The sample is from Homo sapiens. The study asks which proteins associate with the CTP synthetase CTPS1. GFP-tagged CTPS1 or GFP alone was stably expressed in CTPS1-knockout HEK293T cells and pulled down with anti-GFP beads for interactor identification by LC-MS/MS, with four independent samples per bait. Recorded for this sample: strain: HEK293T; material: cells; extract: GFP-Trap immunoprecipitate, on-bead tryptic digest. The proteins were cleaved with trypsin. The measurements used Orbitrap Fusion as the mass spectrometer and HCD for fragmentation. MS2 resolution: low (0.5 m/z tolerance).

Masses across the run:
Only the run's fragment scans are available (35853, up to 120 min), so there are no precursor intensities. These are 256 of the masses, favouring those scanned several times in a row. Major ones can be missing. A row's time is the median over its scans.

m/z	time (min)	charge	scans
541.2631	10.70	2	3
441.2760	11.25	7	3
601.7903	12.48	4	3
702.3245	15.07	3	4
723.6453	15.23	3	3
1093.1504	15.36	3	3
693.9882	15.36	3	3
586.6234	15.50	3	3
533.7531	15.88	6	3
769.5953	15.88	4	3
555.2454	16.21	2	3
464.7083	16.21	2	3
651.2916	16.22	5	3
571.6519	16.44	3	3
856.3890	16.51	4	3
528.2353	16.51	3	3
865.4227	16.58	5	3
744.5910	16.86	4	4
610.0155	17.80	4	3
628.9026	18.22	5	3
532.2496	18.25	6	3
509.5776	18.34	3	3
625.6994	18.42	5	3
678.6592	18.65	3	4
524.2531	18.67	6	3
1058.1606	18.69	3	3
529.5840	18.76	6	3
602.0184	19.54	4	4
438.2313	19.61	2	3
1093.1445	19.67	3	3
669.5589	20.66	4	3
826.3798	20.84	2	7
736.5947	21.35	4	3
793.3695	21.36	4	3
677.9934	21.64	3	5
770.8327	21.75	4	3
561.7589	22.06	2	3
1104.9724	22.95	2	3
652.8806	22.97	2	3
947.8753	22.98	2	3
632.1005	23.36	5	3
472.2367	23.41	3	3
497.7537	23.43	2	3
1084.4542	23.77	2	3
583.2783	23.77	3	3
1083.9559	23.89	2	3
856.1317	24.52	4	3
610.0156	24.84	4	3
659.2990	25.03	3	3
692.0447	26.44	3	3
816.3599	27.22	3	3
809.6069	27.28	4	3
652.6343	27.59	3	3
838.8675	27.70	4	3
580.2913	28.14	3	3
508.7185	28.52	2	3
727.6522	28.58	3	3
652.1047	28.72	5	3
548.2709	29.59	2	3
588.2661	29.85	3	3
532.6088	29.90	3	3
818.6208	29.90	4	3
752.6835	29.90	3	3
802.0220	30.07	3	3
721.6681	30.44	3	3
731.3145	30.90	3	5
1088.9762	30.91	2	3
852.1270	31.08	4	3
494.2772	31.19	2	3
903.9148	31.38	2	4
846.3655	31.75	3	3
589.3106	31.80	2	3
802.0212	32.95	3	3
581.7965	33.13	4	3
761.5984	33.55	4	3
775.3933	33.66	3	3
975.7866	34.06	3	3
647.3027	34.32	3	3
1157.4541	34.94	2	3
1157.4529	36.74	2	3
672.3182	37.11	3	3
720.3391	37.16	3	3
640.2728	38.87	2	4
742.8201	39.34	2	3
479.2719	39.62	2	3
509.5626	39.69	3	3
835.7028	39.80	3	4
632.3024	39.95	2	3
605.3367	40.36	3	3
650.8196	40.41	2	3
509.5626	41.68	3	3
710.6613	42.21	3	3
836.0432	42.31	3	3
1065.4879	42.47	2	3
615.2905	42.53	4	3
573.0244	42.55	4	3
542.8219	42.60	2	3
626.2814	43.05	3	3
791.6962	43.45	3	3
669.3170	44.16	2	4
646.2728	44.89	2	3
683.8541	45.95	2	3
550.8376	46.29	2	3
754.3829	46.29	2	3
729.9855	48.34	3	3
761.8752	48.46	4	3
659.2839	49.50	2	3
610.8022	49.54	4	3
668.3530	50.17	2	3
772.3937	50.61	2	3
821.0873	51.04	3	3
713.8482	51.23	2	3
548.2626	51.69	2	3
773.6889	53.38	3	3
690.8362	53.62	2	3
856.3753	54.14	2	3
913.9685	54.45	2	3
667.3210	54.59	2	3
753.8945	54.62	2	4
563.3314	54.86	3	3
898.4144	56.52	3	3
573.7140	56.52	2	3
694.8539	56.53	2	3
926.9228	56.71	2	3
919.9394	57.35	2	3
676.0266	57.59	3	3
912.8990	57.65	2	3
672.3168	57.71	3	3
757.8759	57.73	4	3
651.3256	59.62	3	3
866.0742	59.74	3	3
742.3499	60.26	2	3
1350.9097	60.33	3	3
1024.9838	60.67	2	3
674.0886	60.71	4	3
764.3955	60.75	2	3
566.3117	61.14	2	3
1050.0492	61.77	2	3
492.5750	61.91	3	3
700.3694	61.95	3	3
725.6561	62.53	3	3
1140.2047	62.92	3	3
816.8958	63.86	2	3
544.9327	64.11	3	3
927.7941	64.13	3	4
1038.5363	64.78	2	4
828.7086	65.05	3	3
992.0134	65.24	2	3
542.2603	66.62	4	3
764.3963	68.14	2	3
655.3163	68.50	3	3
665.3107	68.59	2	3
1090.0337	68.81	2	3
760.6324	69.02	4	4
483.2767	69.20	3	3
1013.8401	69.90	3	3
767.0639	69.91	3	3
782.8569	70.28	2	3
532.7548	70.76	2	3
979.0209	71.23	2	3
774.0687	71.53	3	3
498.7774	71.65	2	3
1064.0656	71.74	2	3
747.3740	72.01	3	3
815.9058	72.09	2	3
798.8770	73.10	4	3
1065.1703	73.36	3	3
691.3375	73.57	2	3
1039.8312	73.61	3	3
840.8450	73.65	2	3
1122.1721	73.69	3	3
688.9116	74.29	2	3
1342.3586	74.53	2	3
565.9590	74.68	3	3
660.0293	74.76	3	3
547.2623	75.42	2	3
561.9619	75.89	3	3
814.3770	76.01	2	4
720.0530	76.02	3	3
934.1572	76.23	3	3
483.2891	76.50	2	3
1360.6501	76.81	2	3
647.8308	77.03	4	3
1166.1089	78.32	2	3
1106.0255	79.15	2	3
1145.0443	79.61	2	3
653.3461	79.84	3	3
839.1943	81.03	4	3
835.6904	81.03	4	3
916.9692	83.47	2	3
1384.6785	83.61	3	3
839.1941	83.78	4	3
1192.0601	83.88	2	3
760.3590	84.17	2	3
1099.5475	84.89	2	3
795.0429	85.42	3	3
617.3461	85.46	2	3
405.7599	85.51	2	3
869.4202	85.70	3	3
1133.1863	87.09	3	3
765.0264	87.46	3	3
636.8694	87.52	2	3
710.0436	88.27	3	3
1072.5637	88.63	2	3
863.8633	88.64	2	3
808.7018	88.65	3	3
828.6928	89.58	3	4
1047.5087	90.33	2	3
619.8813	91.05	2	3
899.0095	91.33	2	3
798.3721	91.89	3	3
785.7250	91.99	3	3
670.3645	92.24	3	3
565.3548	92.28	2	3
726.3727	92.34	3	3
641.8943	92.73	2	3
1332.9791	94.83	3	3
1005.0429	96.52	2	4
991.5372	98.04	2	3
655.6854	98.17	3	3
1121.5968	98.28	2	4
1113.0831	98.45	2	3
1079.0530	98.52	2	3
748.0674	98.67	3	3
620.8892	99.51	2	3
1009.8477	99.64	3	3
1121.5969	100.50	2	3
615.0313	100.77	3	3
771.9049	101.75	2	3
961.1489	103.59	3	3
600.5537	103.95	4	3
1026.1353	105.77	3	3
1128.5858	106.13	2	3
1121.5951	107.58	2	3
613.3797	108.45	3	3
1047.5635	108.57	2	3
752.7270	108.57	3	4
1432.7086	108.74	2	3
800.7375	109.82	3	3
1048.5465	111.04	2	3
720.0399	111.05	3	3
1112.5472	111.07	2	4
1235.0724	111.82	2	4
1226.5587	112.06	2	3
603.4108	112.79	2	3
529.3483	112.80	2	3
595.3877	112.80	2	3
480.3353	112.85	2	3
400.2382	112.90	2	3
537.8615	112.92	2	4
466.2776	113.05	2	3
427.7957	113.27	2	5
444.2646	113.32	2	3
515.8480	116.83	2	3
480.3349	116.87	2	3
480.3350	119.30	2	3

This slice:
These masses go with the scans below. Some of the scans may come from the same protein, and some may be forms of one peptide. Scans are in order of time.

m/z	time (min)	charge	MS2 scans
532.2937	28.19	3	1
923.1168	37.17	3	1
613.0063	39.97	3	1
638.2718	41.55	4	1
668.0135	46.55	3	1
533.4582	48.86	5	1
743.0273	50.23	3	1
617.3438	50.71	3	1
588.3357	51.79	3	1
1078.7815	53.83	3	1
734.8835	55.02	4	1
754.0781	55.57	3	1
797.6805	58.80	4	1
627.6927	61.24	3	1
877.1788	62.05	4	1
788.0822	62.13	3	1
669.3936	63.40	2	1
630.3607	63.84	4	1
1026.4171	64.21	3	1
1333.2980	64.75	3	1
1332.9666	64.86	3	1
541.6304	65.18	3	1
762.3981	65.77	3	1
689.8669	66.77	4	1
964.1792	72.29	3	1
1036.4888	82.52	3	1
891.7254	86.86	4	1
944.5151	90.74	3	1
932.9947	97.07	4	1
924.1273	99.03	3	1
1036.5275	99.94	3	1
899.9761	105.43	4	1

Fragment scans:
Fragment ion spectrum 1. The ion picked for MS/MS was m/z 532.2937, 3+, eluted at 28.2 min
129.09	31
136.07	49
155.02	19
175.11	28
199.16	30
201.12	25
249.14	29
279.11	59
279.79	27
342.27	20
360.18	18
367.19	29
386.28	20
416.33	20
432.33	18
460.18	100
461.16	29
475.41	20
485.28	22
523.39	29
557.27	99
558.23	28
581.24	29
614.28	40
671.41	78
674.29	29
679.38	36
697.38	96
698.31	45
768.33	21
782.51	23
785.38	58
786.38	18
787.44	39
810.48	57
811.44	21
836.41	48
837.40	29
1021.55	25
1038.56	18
Call: EALRGAVLNGGPPSTR (almost certain, 99%)
Protein: E3 ubiquitin-protein ligase RNF220 (RNF220, Q5VTB9)
Ion assignments: 175.11 y1; 460.18 y4; 557.27 y5; 279.11 y5²⁺; 614.28 y6; 671.41 y7; 785.38 y8; 201.12 b2; 697.38 b7; 810.48 b8; 1038.56 b11; 768.33 y8-NH3; 581.24 b6-NH3; 679.38 b7-H2O; 1021.55 b11-NH3; 461.16 y4 M+1; 558.23 y5 M+1; 698.31 b7 M+1; 786.38 y8 M+1; 811.44 b8 M+1

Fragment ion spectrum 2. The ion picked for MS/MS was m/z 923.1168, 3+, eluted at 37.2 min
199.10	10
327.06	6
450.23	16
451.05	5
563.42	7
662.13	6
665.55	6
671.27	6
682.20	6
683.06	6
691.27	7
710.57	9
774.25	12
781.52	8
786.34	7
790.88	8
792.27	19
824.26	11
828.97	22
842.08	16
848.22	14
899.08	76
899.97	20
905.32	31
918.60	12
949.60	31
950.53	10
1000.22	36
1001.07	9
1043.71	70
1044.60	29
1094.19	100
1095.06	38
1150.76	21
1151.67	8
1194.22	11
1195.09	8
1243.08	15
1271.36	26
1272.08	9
Call: LLGPSLTSTTPASSSSGSSSRGPSDTSSR (highly likely, 90%)
Protein: Smoothelin (SMTN, P53814)
Ion assignments: 450.23 y4; 327.06 y6²⁺; 899.08 y19²⁺; 949.60 y20²⁺; 1000.22 y21²⁺; 1043.71 y22²⁺; 1094.19 y23²⁺; 1194.22 y25²⁺; 828.97 y26³⁺; 1271.36 y27²⁺; 682.20 b7; 563.42 b6-H2O; 199.10 a2; 1150.76 y24²⁺ or b25-H2O²⁺; 451.05 y4 M+1

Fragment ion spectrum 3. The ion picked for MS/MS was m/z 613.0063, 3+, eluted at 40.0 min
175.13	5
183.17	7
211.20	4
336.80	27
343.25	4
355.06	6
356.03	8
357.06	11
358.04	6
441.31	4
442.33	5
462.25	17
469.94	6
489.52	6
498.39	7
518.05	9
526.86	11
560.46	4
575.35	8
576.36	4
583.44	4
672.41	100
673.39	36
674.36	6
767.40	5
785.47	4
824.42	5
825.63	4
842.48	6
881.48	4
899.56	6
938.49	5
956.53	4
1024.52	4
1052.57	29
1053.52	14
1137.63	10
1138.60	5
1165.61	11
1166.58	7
Call: SVRVPNGGGGGGGLPISTVR (almost certain, 99%)
Protein: Cyclin-dependent kinase 4 (CDK4, P11802)
Ion assignments: 175.13 y1; 462.25 y4; 575.35 y5; 672.41 y6; 336.80 y6²⁺; 785.47 y7; 842.48 y8; 899.56 y9; 956.53 y10; 343.25 b3; 442.33 b4; 767.40 b8; 824.42 b9; 938.49 b11; 1052.57 b13; 1165.61 b14; 583.44 b14²⁺; 518.05 b13-H2O²⁺; 1137.63 a14; 526.86 b13²⁺ or y12-H2O²⁺; 576.36 y5 M+1; 673.39 y6 M+1; 1053.52 b13 M+1; 1166.58 b14 M+1

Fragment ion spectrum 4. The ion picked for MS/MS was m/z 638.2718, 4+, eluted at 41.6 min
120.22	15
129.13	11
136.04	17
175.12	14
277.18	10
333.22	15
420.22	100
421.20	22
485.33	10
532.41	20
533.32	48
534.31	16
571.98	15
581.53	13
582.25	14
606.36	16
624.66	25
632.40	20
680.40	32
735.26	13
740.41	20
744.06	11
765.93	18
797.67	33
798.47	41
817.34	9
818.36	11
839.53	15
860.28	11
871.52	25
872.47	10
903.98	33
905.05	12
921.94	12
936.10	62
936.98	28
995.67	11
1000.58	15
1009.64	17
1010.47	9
Call: RM[Oxidation]DYYDSEHHEDFEFISGTR (almost certain, 99%)
Protein: Bifunctional 3'-phosphoadenosine 5'-phosphosulfate synthase 1 (PAPSS1, O43252)
Ion assignments: 175.12 y1; 333.22 y3; 420.22 y4; 533.32 y5; 680.40 y6; 582.25 b4; 860.28 b6; 740.41 b11²⁺; 797.67 b12²⁺; 532.41 b12³⁺; 871.52 b13²⁺; 581.53 b13³⁺; 936.10 b14²⁺; 1009.64 b15²⁺; 1000.58 b15-H2O²⁺; 129.13 a1; 120.22 imm F; 136.04 imm Y; 421.20 y4 M+1; 534.31 y5 M+1

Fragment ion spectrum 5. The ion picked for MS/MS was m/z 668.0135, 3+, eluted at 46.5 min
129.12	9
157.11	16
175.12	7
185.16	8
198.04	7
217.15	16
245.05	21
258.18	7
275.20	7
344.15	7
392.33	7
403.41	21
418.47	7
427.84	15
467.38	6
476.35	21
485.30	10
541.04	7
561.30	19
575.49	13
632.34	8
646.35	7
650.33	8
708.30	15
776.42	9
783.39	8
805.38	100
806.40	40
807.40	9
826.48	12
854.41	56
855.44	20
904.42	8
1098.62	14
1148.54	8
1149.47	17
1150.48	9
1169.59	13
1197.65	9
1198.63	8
Call: QSTRAPAAAPFVPFSGGGQR (highly likely, 90%)
Protein: Tether containing UBX domain for GLUT4 (ASPSCR1, Q9BZE9)
Ion assignments: 175.12 y1; 561.30 y6; 708.30 y7; 805.38 y8; 403.41 y8²⁺; 904.42 y9; 1148.54 y11; 783.39 b8; 392.33 b8²⁺; 854.41 b9; 427.84 b9²⁺; 476.35 b10²⁺; 1098.62 b11; 1197.65 b12; 157.11 y1-H2O; 198.04 b2-H2O; 467.38 b10-H2O²⁺; 826.48 a9; 806.40 y8 M+1; 855.44 b9 M+1; 1198.63 b12 M+1

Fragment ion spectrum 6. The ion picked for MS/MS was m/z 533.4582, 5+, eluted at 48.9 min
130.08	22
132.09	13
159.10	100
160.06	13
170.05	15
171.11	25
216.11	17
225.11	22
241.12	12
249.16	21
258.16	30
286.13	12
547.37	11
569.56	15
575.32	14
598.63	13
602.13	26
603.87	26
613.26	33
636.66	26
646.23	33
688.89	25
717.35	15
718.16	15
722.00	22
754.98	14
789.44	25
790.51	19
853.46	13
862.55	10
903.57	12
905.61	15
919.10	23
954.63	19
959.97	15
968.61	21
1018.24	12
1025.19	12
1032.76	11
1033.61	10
Call: AEPAMPGRLYVHPDSPATGAHWM[Oxidation]R (less likely, 30%); or AEPAM[Oxidation]PGRLYVHPDSPATGAHWMR (less likely, 15%)
Protein: T-box transcription factor TBX4 (TBX4, P57082) (or a close relative), if the peptide is right
Ion assignments under the best match: 789.44 y14²⁺ or y21³⁺; 159.10 imm W

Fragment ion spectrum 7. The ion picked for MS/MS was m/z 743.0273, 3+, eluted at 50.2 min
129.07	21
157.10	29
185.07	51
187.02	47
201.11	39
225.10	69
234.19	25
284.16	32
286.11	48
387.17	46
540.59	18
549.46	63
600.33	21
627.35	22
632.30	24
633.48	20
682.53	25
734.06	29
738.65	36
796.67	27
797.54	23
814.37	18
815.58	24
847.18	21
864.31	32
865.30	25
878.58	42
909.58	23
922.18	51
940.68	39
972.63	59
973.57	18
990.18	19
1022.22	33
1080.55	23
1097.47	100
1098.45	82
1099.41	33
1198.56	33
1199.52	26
Call: LAVTSYNDIQDLM[Oxidation]DSGNKAR (highly likely, 90%)
Protein: Kinesin-like protein KIF1A (KIF1A, Q12756)
Ion assignments: 632.30 y6; 682.53 y12²⁺; 796.67 y14²⁺; 878.58 y15²⁺; 922.18 y16²⁺; 972.63 y17²⁺; 1022.22 y18²⁺; 185.07 b2; 284.16 b3; 864.31 b8; 157.10 a2 or y1-H2O

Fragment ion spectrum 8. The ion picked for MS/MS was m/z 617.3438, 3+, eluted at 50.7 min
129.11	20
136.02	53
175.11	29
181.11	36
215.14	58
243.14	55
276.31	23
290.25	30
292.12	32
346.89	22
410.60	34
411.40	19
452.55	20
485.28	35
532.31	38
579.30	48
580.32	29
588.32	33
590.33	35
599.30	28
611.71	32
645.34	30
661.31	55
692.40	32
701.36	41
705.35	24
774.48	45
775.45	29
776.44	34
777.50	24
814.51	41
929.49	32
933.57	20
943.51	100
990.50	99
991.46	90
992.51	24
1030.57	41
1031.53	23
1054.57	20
Call: ARTLHLQTGNLLNWGR (almost certain, 99%)
Protein: Glutamate--cysteine ligase regulatory subunit (GCLM, P48507)
Ion assignments: 175.11 y1; 532.31 y4; 645.34 y5; 929.49 y8; 1030.57 y9; 705.35 y12²⁺; 579.30 b5; 290.25 b5²⁺; 692.40 b6; 346.89 b6²⁺; 452.55 b8-H2O²⁺; 611.71 prec-H2O³⁺; 1031.53 y9 M+1

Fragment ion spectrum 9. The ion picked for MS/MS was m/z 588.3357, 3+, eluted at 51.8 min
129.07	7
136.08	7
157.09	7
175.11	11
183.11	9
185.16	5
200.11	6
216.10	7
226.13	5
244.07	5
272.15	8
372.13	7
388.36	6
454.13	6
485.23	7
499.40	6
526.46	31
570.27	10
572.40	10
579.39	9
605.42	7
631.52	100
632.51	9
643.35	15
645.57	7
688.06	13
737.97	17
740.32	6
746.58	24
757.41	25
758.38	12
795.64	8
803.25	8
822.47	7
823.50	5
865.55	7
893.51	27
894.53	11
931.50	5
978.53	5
Call: SALPRPSLAINGSNLPR (almost certain, 99%)
Protein: SLAIN motif-containing protein 1 (SLAIN1, Q8ND83)
Ion assignments: 175.11 y1; 499.40 y4; 643.35 y6; 757.41 y7; 803.25 y15²⁺; 822.47 b8; 893.51 b9; 157.09 y1-H2O; 740.32 y7-NH3; 605.42 b6-NH3; 244.07 a3; 746.58 y14²⁺ or b15²⁺; 758.38 y7 M+1; 894.53 b9 M+1

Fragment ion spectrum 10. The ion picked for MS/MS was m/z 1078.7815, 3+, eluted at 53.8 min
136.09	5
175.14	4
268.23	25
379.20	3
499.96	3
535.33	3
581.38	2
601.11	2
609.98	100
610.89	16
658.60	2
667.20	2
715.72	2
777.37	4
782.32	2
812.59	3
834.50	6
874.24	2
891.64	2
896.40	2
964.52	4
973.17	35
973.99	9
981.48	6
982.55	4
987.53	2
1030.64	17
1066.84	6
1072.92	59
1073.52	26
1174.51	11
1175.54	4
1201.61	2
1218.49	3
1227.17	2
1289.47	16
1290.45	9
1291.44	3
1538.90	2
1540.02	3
Call: RGAYGGGYGGYDDYN[Deamidated]GYNDGYGFGSDRFGR (more likely than not, 75%); or RGAYGGGYGGYDDYNGYN[Deamidated]DGYGFGSDRFGR (less likely, 10%); or RGAYGGGYGGYDDYNGYNDGYGFGSDRFGR picked at isotope +1 (less likely, 5%)
Protein: Heterogeneous nuclear ribonucleoprotein H (HNRNPH1, P31943)
Ion assignments under the best match: 175.14 y1; 379.20 y3; 535.33 y4; 499.96 y9²⁺; 581.38 y10²⁺; 609.98 y11²⁺; 834.50 y15²⁺; 973.17 y17²⁺; 1030.64 y18²⁺; 1227.17 y22²⁺; 782.32 b8; 896.40 b10; 1174.51 b12; 1289.47 b13; 777.37 y7-NH3; 981.48 y9-NH3; 1201.61 y11-NH3; 964.52 y17-H2O²⁺; 268.23 y4²⁺ or b3-NH3; 1072.92 prec-H2O³⁺; 136.09 imm Y; 982.55 y9-NH3 M+1; 1175.54 b12 M+1; 1290.45 b13 M+1

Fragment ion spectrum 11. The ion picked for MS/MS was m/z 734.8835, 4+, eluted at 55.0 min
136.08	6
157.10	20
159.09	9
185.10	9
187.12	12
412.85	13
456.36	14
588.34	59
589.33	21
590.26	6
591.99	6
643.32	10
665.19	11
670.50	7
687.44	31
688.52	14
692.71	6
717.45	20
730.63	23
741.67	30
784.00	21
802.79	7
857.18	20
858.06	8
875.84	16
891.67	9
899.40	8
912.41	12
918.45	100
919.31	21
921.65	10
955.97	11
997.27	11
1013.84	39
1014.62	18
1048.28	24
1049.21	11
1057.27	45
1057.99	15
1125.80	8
Call: ALGAEIVRTPTNARFDSPESHVGVAWR (almost certain, 99%)
Protein: Cystathionine beta-synthase (CBS, P35520)
Ion assignments: 588.34 y5; 687.44 y6; 412.85 y7²⁺; 875.84 y23³⁺; 899.40 y24³⁺; 918.45 y25³⁺; 185.10 b2; 857.18 b16²⁺; 1057.27 b20²⁺; 1125.80 b21²⁺; 784.00 b22³⁺; 802.79 b23³⁺; 921.65 b26³⁺; 891.67 b17-H2O²⁺; 1048.28 b20-H2O²⁺; 456.36 b9²⁺ or y8²⁺; 955.97 y26³⁺ or y17-H2O²⁺; 1013.84 y18²⁺ or b19²⁺; 730.63 prec-H2O⁴⁺; 159.09 imm W; 589.33 y5 M+1; 688.52 y6 M+1

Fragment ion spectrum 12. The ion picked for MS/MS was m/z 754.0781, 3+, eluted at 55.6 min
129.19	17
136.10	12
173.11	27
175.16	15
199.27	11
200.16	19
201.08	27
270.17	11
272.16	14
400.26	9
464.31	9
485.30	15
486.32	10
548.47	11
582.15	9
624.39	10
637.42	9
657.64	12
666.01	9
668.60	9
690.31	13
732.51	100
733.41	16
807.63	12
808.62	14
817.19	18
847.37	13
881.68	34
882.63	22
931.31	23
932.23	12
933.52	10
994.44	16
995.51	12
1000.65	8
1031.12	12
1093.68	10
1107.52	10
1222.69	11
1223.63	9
Call: SLAQVEEPAIENVKPPGSPVAK (highly likely, 90%)
Protein: DNA helicase MCM9 (MCM9, Q9NXL9)
Ion assignments: 1093.68 y11; 1222.69 y12; 668.60 y13²⁺; 817.19 y16²⁺; 881.68 y17²⁺; 931.31 y18²⁺; 201.08 b2; 272.16 b3; 400.26 b4; 129.19 y1-H2O; 200.16 y2-H2O; 637.42 y7-H2O; 173.11 a2; 1223.63 y12 M+1

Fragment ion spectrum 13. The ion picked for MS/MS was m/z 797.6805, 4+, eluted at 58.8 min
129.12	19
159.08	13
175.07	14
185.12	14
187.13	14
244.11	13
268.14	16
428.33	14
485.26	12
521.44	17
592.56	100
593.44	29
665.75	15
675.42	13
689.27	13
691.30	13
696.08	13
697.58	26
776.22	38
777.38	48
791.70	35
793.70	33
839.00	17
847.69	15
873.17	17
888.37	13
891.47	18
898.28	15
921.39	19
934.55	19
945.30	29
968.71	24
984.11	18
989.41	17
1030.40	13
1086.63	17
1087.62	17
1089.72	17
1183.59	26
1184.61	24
Call: VSVAAGSEEDHKLGTLSLPLPPAQTSDRLAK (highly likely, 90%)
Protein: DNA-directed RNA polymerase I subunit RPA49 (POLR1E, Q9GZS1)
Ion assignments: 244.11 y4²⁺; 689.27 y6; 989.41 y9; 1086.63 y10; 1183.59 y11; 592.56 y11²⁺; 697.58 y13²⁺; 1030.40 y30³⁺; 187.13 b2; 428.33 b5; 485.26 b6; 945.30 b10; 898.28 b18²⁺; 129.12 y1-H2O; 268.14 b3-H2O; 159.08 a2; 1184.61 y11 M+1

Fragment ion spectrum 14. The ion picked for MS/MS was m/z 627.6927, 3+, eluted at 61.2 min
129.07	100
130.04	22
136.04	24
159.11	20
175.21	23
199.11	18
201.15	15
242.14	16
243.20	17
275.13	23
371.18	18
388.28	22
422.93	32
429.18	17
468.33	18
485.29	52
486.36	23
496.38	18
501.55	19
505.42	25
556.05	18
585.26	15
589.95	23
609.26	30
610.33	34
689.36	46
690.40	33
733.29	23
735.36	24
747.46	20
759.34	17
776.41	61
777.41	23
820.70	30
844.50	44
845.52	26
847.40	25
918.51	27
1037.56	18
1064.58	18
Call: LKDANKFGYPFVIIAGK (highly likely, 90%)
Protein: Probable proline--tRNA ligase, mitochondrial (PARS2, Q7L3T8)
Ion assignments: 275.13 y3; 388.28 y4; 501.55 y5; 844.50 y8; 422.93 y8²⁺; 1064.58 y10; 485.29 y13³⁺; 820.70 y15²⁺; 242.14 b2; 1037.56 b9; 129.07 y1-H2O; 371.18 y4-NH3; 747.46 y7 or b13²⁺; 136.04 imm Y; 845.52 y8 M+1

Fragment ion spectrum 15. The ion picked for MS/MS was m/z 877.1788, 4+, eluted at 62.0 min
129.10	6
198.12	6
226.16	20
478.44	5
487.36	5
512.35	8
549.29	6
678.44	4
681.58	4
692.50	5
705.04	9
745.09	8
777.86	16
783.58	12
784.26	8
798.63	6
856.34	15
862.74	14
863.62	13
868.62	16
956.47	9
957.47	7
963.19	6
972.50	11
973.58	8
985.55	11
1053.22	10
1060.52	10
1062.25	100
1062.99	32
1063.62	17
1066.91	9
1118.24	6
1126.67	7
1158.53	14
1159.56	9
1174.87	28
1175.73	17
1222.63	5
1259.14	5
Call: AKTQT[Phospho]PPVSPAPQPTEERLPSSPVYEDAASFK (less likely, 35%); or AKTQTPPVS[Phospho]PAPQPTEERLPSSPVYEDAASFK (less likely, 35%); or AKT[Phospho]QTPPVSPAPQPTEERLPSSPVYEDAASFK (less likely, 5%)
Protein: Src substrate cortactin (CTTN, Q14247), if the peptide is right
Ion assignments under the best match: 1126.67 y10; 963.19 y17²⁺; 1062.25 y19²⁺; 1174.87 y21²⁺; 783.58 y21³⁺; 868.62 y24³⁺; 1158.53 b11; 856.34 b16²⁺; 129.10 y1-H2O; 1053.22 y19-H2O²⁺; 512.35 b5-H3PO4; 972.50 b9-H2O; 1060.52 b11-H3PO4; 973.58 b9-H2O M+1; 1159.56 b11 M+1

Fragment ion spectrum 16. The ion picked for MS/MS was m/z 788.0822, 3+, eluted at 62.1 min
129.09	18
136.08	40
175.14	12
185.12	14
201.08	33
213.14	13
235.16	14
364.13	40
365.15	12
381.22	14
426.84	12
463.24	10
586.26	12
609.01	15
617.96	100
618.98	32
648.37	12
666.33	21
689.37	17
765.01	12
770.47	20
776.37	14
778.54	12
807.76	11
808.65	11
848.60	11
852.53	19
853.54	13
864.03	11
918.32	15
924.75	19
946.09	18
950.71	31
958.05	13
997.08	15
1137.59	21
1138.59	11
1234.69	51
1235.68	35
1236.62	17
Call: AEYVPSTPSPVPPSTPLLSAHSK (highly likely, 90%)
Protein: Angiomotin (AMOT, Q4VCS5)
Ion assignments: 852.53 y8; 426.84 y8²⁺; 1137.59 y11; 1234.69 y12; 617.96 y12²⁺; 807.76 y16²⁺; 950.71 y19²⁺; 201.08 b2; 364.13 b3; 463.24 b4; 129.09 y1-H2O; 609.01 y12-H2O²⁺; 136.08 imm Y; 365.15 b3 M+1; 853.54 y8 M+1; 1138.59 y11 M+1; 1235.68 y12 M+1

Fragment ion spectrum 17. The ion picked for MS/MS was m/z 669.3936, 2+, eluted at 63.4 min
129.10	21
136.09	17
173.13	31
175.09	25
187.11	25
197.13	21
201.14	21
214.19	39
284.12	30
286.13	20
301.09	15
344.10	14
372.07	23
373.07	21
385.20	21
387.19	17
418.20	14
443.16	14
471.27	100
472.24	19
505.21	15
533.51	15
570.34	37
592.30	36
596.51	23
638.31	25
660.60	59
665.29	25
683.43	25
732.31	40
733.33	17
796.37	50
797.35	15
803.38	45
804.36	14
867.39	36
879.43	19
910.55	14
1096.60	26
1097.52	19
Call: QIGENLIVPGGIK (almost certain, 99%)
Protein: Dihydropyrimidinase-related protein 4 (DPYSL4, O14531)
Ion assignments: 471.27 y5; 570.34 y6; 286.13 y6²⁺; 683.43 y7; 796.37 y8; 910.55 y9; 1096.60 y11; 867.39 b8; 129.10 y1-H2O; 638.31 b6-NH3; 214.19 a2; 660.60 prec-H2O²⁺; 472.24 y5 M+1; 797.35 y8 M+1; 1097.52 y11 M+1

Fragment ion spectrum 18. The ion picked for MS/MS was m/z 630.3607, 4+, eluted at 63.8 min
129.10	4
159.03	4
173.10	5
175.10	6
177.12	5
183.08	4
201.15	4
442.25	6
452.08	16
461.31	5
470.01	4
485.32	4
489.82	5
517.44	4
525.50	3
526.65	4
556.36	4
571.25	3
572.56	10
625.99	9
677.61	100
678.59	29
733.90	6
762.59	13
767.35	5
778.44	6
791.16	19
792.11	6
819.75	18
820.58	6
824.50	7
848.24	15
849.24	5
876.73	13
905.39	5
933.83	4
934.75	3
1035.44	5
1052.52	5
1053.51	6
Compared with scan 3, the neutral mass is about 681.42 Da heavier. The peaks in common include that scan's b4, b8, b9, b13 and y1. Moved by the same mass, divided by the ion's charge: that scan's y6²⁺ to 677.61 (y12²⁺ here).
Call: SVRVPNGGGGGGGLPISTVREVALLR (almost certain, 99%)
Protein: Cyclin-dependent kinase 4 (CDK4, P11802)
Ion assignments: 175.10 y1; 201.15 y3²⁺; 571.25 y5; 572.56 y10²⁺; 677.61 y12²⁺; 733.90 y13²⁺; 762.59 y14²⁺; 791.16 y15²⁺; 819.75 y16²⁺; 848.24 y17²⁺; 876.73 y18²⁺; 442.25 b4; 767.35 b8; 824.50 b9; 1052.52 b13; 1035.44 b13-NH3; 159.03 a2; 625.99 prec-H2O⁴⁺

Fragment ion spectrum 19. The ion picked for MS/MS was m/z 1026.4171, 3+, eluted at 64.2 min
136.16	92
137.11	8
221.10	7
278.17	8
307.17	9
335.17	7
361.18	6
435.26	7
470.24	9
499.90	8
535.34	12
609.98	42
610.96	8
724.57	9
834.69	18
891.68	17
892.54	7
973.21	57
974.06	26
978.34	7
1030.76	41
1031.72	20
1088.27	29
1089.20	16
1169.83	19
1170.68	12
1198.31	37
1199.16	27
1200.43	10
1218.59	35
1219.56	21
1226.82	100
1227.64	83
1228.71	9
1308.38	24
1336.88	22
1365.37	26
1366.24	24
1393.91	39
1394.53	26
Call: GAYGGGYGGYDDYNGYNDGYGFGSDRFGR (almost certain, 99%)
Protein: Heterogeneous nuclear ribonucleoprotein H (HNRNPH1, P31943)
Ion assignments: 535.34 y4; 499.90 y9²⁺; 1218.59 y11; 609.98 y11²⁺; 724.57 y13²⁺; 834.69 y15²⁺; 973.21 y17²⁺; 1030.76 y18²⁺; 1088.27 y19²⁺; 1169.83 y20²⁺; 1198.31 y21²⁺; 1226.82 y22²⁺; 1308.38 y23²⁺; 1336.88 y24²⁺; 1365.37 y25²⁺; 1393.91 y26²⁺; 361.18 y3-H2O; 1200.43 y11-H2O; 435.26 a6; 891.68 y16²⁺ or y24³⁺; 136.16 imm Y; 1219.56 y11 M+1

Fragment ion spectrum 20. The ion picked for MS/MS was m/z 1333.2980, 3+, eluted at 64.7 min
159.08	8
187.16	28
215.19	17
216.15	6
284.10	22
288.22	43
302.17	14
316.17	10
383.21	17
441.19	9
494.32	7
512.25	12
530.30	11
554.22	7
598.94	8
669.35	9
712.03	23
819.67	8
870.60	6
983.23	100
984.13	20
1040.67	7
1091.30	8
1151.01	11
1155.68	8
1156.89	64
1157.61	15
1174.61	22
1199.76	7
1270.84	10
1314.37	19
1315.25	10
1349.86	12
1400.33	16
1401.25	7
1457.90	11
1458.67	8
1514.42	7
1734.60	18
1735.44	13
Call: TLSVEPSQQLDTASTEETDPETSQPEPNRPSELDLR picked at isotope +1 (about even, 60%); or TLSVEPSQQ[Deamidated]LDTASTEETDPETSQPEPNRPSELDLR (less likely, 10%); or TLSVEPSQ[Deamidated]QLDTASTEETDPETSQPEPNRPSELDLR (less likely, 10%)
Protein: Gem-associated protein 5 (GEMIN5, Q8TEQ6)
Ion assignments under the best match: 288.22 y2; 598.94 y10²⁺; 712.03 y12²⁺; 819.67 y14²⁺; 983.23 y17²⁺; 1040.67 y18²⁺; 1091.30 y19²⁺; 1155.68 y20²⁺; 1270.84 y22²⁺; 1314.37 y23²⁺; 1349.86 y24²⁺; 1400.33 y25²⁺; 1457.90 y26²⁺; 1514.42 y27²⁺; 1734.60 y31²⁺; 1156.89 y31³⁺; 1199.76 y32³⁺; 215.19 b2; 302.17 b3; 530.30 b5; 284.10 b3-H2O; 383.21 b4-H2O; 512.25 b5-H2O; 187.16 a2

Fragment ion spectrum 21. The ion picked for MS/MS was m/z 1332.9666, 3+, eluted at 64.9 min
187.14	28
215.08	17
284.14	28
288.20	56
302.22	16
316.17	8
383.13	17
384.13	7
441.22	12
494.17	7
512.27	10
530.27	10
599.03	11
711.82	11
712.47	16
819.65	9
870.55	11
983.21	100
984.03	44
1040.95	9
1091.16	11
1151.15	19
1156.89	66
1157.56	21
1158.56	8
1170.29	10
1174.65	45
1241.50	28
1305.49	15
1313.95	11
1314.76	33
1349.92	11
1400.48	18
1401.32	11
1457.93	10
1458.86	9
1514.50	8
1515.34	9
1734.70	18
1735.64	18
Call: TLSVEPSQQLDTASTEETDPETSQPEPNRPSELDLR (highly likely, 90%)
Protein: Gem-associated protein 5 (GEMIN5, Q8TEQ6)
Ion assignments: 288.20 y2; 599.03 y10²⁺; 711.82 y12²⁺; 819.65 y14²⁺; 983.21 y17²⁺; 1040.95 y18²⁺; 1091.16 y19²⁺; 1313.95 y23²⁺; 1349.92 y24²⁺; 1400.48 y25²⁺; 1457.93 y26²⁺; 1514.50 y27²⁺; 1734.70 y31²⁺; 1156.89 y31³⁺; 215.08 b2; 302.22 b3; 530.27 b5; 284.14 b3-H2O; 383.13 b4-H2O; 512.27 b5-H2O; 187.14 a2

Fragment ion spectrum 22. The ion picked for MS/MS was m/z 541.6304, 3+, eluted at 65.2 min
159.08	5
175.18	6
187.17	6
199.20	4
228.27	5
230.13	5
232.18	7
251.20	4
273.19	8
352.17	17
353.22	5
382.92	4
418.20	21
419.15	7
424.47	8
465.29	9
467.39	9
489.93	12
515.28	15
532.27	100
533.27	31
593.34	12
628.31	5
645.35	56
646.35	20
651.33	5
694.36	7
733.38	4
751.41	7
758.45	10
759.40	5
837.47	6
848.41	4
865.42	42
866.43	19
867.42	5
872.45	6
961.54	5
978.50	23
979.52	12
Against scan 8, the neutral mass is about 227.14 Da lighter. Shared peaks include that scan's y1, y4 and y5. Moved by the same mass: scan 8's b5 to 352.17 (b3 here).
Call: TLHLQTGNLLNWGR (almost certain, 99%)
Protein: Glutamate--cysteine ligase regulatory subunit (GCLM, P48507)
Ion assignments: 175.18 y1; 232.18 y2; 418.20 y3; 532.27 y4; 645.35 y5; 758.45 y6; 872.45 y7; 352.17 b3; 593.34 b5; 694.36 b6; 751.41 b7; 865.42 b8; 978.50 b9; 489.93 b9²⁺; 515.28 y4-NH3; 628.31 y5-NH3; 733.38 b7-H2O; 848.41 b8-NH3; 424.47 b8-H2O²⁺; 961.54 b9-NH3; 187.17 a2; 465.29 b4 or y8²⁺; 159.08 imm W; 353.22 b3 M+1; 419.15 y3 M+1; 533.27 y4 M+1; 646.35 y5 M+1; 759.40 y6 M+1; 866.43 b8 M+1; 979.52 b9 M+1

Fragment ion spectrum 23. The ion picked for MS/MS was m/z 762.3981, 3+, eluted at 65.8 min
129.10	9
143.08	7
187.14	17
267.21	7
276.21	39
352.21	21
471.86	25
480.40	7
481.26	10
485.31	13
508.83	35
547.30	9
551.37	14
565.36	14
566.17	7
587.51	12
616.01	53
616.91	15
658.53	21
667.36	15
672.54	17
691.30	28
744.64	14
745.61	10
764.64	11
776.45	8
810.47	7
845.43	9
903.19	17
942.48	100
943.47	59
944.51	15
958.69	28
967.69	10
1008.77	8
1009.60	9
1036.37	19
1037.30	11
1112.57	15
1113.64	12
Call: TLHEWLQQHGIPGLQGVDTR (almost certain, 99%)
Protein: Multifunctional protein CAD (CAD, P27708)
Ion assignments: 276.21 y2; 547.30 y5; 845.43 y8; 942.48 y9; 471.86 y9²⁺; 1112.57 y11; 903.19 y16²⁺; 967.69 y17²⁺; 691.30 y18³⁺; 352.21 b3; 481.26 b4; 667.36 b5; 587.51 b9²⁺; 616.01 b10²⁺; 672.54 b11²⁺; 958.69 y17-H2O²⁺; 187.14 a2; 1036.37 y18²⁺ or b8; 943.47 y9 M+1; 1113.64 y11 M+1

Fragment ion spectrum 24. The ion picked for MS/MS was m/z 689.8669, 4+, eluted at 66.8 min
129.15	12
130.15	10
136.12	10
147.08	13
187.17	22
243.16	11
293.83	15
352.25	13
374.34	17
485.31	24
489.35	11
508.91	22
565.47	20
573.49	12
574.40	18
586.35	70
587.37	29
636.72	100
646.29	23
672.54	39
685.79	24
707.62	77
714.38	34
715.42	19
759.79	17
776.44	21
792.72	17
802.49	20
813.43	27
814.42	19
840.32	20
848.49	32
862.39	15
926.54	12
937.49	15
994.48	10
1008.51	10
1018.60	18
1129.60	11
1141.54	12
Compared with scan 23, this peptide measures about 471.27 Da heavier. The peaks in common include that scan's b3 and b11²⁺. Moved by the same mass, divided by the ion's charge: that scan's y5 to 1018.60 (y9 here), y9²⁺ to 707.62 (y13²⁺ here), y18³⁺ to 848.49 (y22³⁺ here).
Call: TLHEWLQQHGIPGLQGVDTRELTK (almost certain, 99%)
Protein: Multifunctional protein CAD (CAD, P27708)
Ion assignments: 147.08 y1; 646.29 y5; 374.34 y6²⁺; 862.39 y7; 1018.60 y9; 707.62 y13²⁺; 792.72 y15²⁺; 802.49 y21³⁺; 848.49 y22³⁺; 352.25 b3; 672.54 b11²⁺; 129.15 y1-H2O; 187.17 a2; 1008.51 a8; 1129.60 y10-NH3 or y20-H2O²⁺

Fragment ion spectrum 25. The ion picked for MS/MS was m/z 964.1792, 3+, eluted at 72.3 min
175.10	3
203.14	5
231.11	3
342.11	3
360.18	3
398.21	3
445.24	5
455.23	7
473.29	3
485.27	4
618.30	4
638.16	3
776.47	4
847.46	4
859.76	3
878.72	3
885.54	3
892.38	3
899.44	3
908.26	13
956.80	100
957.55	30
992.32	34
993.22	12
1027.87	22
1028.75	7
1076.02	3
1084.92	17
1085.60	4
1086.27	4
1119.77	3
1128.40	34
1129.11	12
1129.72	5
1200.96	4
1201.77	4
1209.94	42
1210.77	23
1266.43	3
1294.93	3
Call: GSGTGIYSNAAPPPVTYQGNLYR[Dimethyl]PLLR (more likely than not, 75%); or GSGTGIYSNAAPPPVTYQGNLYRPLLR[Dimethyl] (less likely, 10%)
Protein: 5'-3' exoribonuclease 2 (XRN2, Q9H0D6)
Ion assignments under the best match: 175.10 y1; 1129.72 y9; 859.76 y14²⁺; 956.80 y16²⁺; 638.16 y16³⁺; 992.32 y17²⁺; 1027.87 y18²⁺; 1084.92 y19²⁺; 1128.40 y20²⁺; 1209.94 y21²⁺; 1266.43 y22²⁺; 1294.93 y23²⁺; 360.18 b5; 473.29 b6; 455.23 b6-H2O; 618.30 b7-H2O; 445.24 a6; 908.26 y15²⁺ or b10

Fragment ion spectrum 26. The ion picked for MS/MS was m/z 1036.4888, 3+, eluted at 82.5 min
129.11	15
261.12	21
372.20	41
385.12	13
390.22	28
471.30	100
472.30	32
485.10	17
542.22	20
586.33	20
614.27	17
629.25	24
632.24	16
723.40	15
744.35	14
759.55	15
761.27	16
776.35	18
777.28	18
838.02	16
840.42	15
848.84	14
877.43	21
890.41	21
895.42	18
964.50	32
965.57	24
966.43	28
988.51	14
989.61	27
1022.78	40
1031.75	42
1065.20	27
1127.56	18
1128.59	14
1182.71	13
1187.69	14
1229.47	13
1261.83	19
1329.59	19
Call: EIM[Oxidation]LEEEPSITSGESQTTYSTFSAPLNK picked at isotope +2 (almost certain, 99%)
Protein: WD repeat and coiled-coil-containing protein (WDCP, Q9H6R7)
Ion assignments: 261.12 y2; 471.30 y4; 542.22 y5; 629.25 y6; 776.35 y7; 877.43 y8; 964.50 y9; 1127.56 y10; 1329.59 y12; 390.22 b3; 632.24 b5; 761.27 b6; 890.41 b7; 129.11 y1-H2O; 372.20 b3-H2O; 614.27 b5-H2O; 472.30 y4 M+1; 965.57 y9 M+1; 1128.59 y10 M+1

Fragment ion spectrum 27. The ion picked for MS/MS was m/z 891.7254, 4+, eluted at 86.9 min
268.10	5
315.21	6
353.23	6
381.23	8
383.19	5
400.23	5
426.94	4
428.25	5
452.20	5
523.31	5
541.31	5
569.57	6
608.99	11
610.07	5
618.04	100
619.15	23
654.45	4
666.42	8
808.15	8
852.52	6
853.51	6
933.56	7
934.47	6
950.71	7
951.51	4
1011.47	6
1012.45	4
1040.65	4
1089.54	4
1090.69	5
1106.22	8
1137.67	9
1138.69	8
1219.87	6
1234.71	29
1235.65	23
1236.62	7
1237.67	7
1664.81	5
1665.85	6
Relative to scan 16, this peptide measures about 1201.65 Da heavier. Shared peaks include scan 16's y8, y8²⁺, y11, y12, y12²⁺, y16²⁺ and y19²⁺. Shifted by that mass: scan 16's b4 to 1664.81 (b16 here).
Call: GSLGILLGGDYRAEYVPSTPSPVPPSTPLLSAHSK (highly likely, 90%)
Protein: Angiomotin (AMOT, Q4VCS5)
Ion assignments: 852.52 y8; 426.94 y8²⁺; 1040.65 y10; 1137.67 y11; 569.57 y11²⁺; 1234.71 y12; 618.04 y12²⁺; 808.15 y16²⁺; 950.71 y19²⁺; 315.21 b4; 428.25 b5; 541.31 b6; 654.45 b7; 1664.81 b16; 1665.85 b33²⁺; 353.23 y3-H2O; 608.99 y12-H2O²⁺; 523.31 b6-H2O; 1138.69 y11 M+1; 1235.65 y12 M+1

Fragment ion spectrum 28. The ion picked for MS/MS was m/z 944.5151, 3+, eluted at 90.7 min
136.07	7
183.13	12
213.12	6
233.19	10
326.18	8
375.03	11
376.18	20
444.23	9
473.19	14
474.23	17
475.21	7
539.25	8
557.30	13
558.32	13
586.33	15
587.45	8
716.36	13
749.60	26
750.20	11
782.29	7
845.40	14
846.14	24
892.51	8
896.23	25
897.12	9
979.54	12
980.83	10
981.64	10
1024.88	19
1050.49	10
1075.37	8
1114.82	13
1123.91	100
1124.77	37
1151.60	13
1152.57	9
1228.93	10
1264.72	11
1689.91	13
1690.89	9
Call: FLDPLPTSGITPGATVLTASGQTVGKFR (highly likely, 90%)
Protein: Iron-sulfur cluster assembly factor IBA57, mitochondrial (IBA57, Q5T440)
Ion assignments: 892.51 y8; 979.54 y9; 1050.49 y10; 1151.60 y11; 1264.72 y12; 1689.91 y17; 845.40 y17²⁺; 896.23 y18²⁺; 980.83 y20²⁺; 1024.88 y21²⁺; 1075.37 y22²⁺; 1123.91 y23²⁺; 749.60 y23³⁺; 1228.93 y25²⁺; 376.18 b3; 473.19 b4; 586.33 b5; 1114.82 y23-H2O²⁺; 233.19 a2; 558.32 a5 or y17-H2O³⁺; 587.45 b5 M+1; 1152.57 y11 M+1; 1690.89 y17 M+1

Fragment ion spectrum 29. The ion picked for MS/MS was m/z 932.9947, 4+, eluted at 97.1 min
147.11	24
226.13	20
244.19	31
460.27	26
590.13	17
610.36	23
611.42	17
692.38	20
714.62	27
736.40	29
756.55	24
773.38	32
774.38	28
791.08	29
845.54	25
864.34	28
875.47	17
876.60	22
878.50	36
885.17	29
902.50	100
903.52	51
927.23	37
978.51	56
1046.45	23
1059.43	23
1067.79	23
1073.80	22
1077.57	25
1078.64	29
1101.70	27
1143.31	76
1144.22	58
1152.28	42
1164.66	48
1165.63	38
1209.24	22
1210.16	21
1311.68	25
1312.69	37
Call: RQVLLYEPQVNSPKDFTEGTLFSVNQEFSLIK picked at isotope +2 (more likely than not, 75%); or RQVLLYEPQVN[Deamidated]SPKDFTEGTLFSVNQEFSLIK picked at isotope +1 (less likely, 10%)
Protein: Cullin-5 (CUL5, Q93034)
Ion assignments under the best match: 147.11 y1; 460.27 y4; 736.40 y6; 864.34 y7; 978.51 y8; 1077.57 y9; 1164.66 y10; 1311.68 y11; 610.36 b5; 773.38 b6; 902.50 b7; 714.62 b12²⁺; 1101.70 b19²⁺; 1152.28 b20²⁺; 1143.31 b20-H2O²⁺; 1312.69 a11; 903.52 b7 M+1; 1165.63 y10 M+1

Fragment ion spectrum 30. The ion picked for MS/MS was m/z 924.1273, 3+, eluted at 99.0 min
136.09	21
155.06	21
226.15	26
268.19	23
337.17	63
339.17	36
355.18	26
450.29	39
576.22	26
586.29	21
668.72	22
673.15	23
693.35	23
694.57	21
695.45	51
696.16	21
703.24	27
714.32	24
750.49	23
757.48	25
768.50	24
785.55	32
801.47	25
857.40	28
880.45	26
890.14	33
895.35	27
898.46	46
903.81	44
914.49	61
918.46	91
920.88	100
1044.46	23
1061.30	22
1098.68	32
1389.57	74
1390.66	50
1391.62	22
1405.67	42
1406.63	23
Call: M[Oxidation]SLVEPQIPGISIPTDTSNMDLNGPK (about even, 50%); or MSLVEPQIPGISIPTDTSNM[Oxidation]DLNGPK (less likely, 5%)
Protein: Exosome complex exonuclease RRP44 (DIS3, Q9Y2L1), if the peptide is right
Ion assignments under the best match: 1389.57 y13; 695.45 y13²⁺; 880.45 y17²⁺; 576.22 b5; 673.15 b6; 337.17 b6²⁺; 801.47 b7; 914.49 b8; 898.46 b17²⁺; 226.15 y2-H2O; 757.48 y7-NH3; 918.46 prec-H2O³⁺; 1390.66 y13 M+1

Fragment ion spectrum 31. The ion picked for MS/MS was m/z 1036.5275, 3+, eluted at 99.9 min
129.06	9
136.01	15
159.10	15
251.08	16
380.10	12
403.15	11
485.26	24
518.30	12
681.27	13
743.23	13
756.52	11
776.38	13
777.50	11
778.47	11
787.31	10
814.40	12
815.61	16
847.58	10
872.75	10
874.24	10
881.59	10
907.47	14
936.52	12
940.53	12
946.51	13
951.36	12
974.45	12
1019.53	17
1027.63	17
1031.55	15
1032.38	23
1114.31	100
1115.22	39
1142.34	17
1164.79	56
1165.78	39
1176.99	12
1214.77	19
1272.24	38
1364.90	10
Call: DYTGEDVTPQNFLAVLRGDAEAVKGIGSGK (about even, 60%)
Protein: Legumain (LGMN, Q99538), if the peptide is right
Ion assignments: 518.30 y6; 814.40 y17²⁺; 1114.31 y22²⁺; 743.23 y22³⁺; 1164.79 y23²⁺; 1364.90 y27²⁺; 380.10 b3; 681.27 b6; 881.59 b8; 129.06 y1-H2O; 251.08 a2; 136.01 imm Y

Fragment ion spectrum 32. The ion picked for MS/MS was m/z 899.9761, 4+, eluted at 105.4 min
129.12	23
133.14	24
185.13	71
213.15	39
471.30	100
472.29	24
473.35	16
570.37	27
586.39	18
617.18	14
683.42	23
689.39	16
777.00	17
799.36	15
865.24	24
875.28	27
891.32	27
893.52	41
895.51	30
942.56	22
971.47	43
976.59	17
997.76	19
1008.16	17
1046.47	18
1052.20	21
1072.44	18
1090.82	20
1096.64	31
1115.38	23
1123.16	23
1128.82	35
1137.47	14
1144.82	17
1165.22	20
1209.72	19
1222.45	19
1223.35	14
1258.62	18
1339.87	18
Call: IVNDDQSFYADVHVEDGLIKQIGENLIVPGGIK picked at isotope +1 (highly likely, 85%)
Protein: Dihydropyrimidinase-related protein 4 (DPYSL4, O14531)
Ion assignments: 471.30 y5; 570.37 y6; 683.42 y7; 1096.64 y11; 1209.72 y12; 875.28 y17²⁺; 1115.38 y21²⁺; 777.00 y22³⁺; 1222.45 y23²⁺; 942.56 y26³⁺; 971.47 y27³⁺; 1052.20 y29³⁺; 1090.82 y30³⁺; 1128.82 y31³⁺; 213.15 b2; 129.12 y1-H2O; 185.13 a2; 893.52 y25³⁺ or y9-NH3; 1046.47 y20²⁺ or y29-H2O³⁺; 895.51 prec-H2O⁴⁺; 472.29 y5 M+1

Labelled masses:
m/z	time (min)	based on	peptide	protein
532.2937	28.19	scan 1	EALRGAVLNGGPPSTR	RNF220
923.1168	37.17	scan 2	LLGPSLTSTTPASSSSGSSSRGPSDTSSR	SMTN
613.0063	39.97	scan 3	SVRVPNGGGGGGGLPISTVR	CDK4
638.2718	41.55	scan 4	RM[Oxidation]DYYDSEHHEDFEFISGTR	PAPSS1
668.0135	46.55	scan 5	QSTRAPAAAPFVPFSGGGQR	ASPSCR1
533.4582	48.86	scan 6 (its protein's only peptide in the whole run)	AEPAMPGRLYVHPDSPATGAHWM[Oxidation]R (only a guess)	TBX4 (or a close relative), if the peptide is right (rests on one peptide)
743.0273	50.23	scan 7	LAVTSYNDIQDLM[Oxidation]DSGNKAR	KIF1A
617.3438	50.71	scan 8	ARTLHLQTGNLLNWGR	GCLM
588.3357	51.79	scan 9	SALPRPSLAINGSNLPR	SLAIN1
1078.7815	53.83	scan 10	RGAYGGGYGGYDDYN[Deamidated]GYNDGYGFGSDRFGR (modification uncertain)	HNRNPH1
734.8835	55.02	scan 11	ALGAEIVRTPTNARFDSPESHVGVAWR	CBS
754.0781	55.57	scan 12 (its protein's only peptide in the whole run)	SLAQVEEPAIENVKPPGSPVAK	MCM9 (rests on one peptide)
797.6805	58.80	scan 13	VSVAAGSEEDHKLGTLSLPLPPAQTSDRLAK	POLR1E
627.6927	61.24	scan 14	LKDANKFGYPFVIIAGK	PARS2
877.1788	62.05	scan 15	AKTQT[Phospho]PPVSPAPQPTEERLPSSPVYEDAASFK (only a guess)	CTTN, if the peptide is right
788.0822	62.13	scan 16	AEYVPSTPSPVPPSTPLLSAHSK	AMOT
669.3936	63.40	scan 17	QIGENLIVPGGIK	DPYSL4
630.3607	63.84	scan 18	SVRVPNGGGGGGGLPISTVREVALLR	CDK4
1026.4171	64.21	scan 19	GAYGGGYGGYDDYNGYNDGYGFGSDRFGR	HNRNPH1
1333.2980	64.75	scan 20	TLSVEPSQQLDTASTEETDPETSQPEPNRPSELDLR picked at isotope +1 (modification uncertain)	GEMIN5
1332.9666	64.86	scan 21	TLSVEPSQQLDTASTEETDPETSQPEPNRPSELDLR	GEMIN5
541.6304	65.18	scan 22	TLHLQTGNLLNWGR	GCLM
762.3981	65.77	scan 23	TLHEWLQQHGIPGLQGVDTR	CAD
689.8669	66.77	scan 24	TLHEWLQQHGIPGLQGVDTRELTK	CAD
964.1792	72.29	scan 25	GSGTGIYSNAAPPPVTYQGNLYR[Dimethyl]PLLR (site uncertain)	XRN2
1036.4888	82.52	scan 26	EIM[Oxidation]LEEEPSITSGESQTTYSTFSAPLNK picked at isotope +2	WDCP
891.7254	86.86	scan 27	GSLGILLGGDYRAEYVPSTPSPVPPSTPLLSAHSK	AMOT
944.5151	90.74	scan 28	FLDPLPTSGITPGATVLTASGQTVGKFR	IBA57
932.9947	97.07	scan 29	RQVLLYEPQVNSPKDFTEGTLFSVNQEFSLIK picked at isotope +2 (uncertain)	CUL5
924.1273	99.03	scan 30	M[Oxidation]SLVEPQIPGISIPTDTSNMDLNGPK (uncertain)	DIS3, if the peptide is right
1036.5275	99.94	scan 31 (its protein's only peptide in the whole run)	DYTGEDVTPQNFLAVLRGDAEAVKGIGSGK (uncertain)	LGMN, if the peptide is right (rests on one peptide)
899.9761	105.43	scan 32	IVNDDQSFYADVHVEDGLIKQIGENLIVPGGIK picked at isotope +1	DPYSL4

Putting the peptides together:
- Scans 3 and 18: 2 peptides of Cyclin-dependent kinase 4 (CDK4, P11802). These scans cover residues 36-61 of its 303 residues.
- Scans 8 and 22: 2 peptides of Glutamate--cysteine ligase regulatory subunit (GCLM, P48507). These scans cover residues 15-30 of its 274 residues.
- Scans 10 and 19: 2 peptides of Heterogeneous nuclear ribonucleoprotein H (HNRNPH1, P31943). These scans cover residues 233-262 of its 449 residues.
- Scans 16 and 27: 2 peptides of Angiomotin (AMOT, Q4VCS5). These scans cover residues 822-856 of its 1084 residues.
- Scans 17 and 32: 2 peptides of Dihydropyrimidinase-related protein 4 (DPYSL4, O14531). These scans cover residues 24-56 of its 572 residues.
- Scans 23 and 24: 2 peptides of Multifunctional protein CAD (CAD, P27708). These scans cover residues 103-126 of its 2225 residues.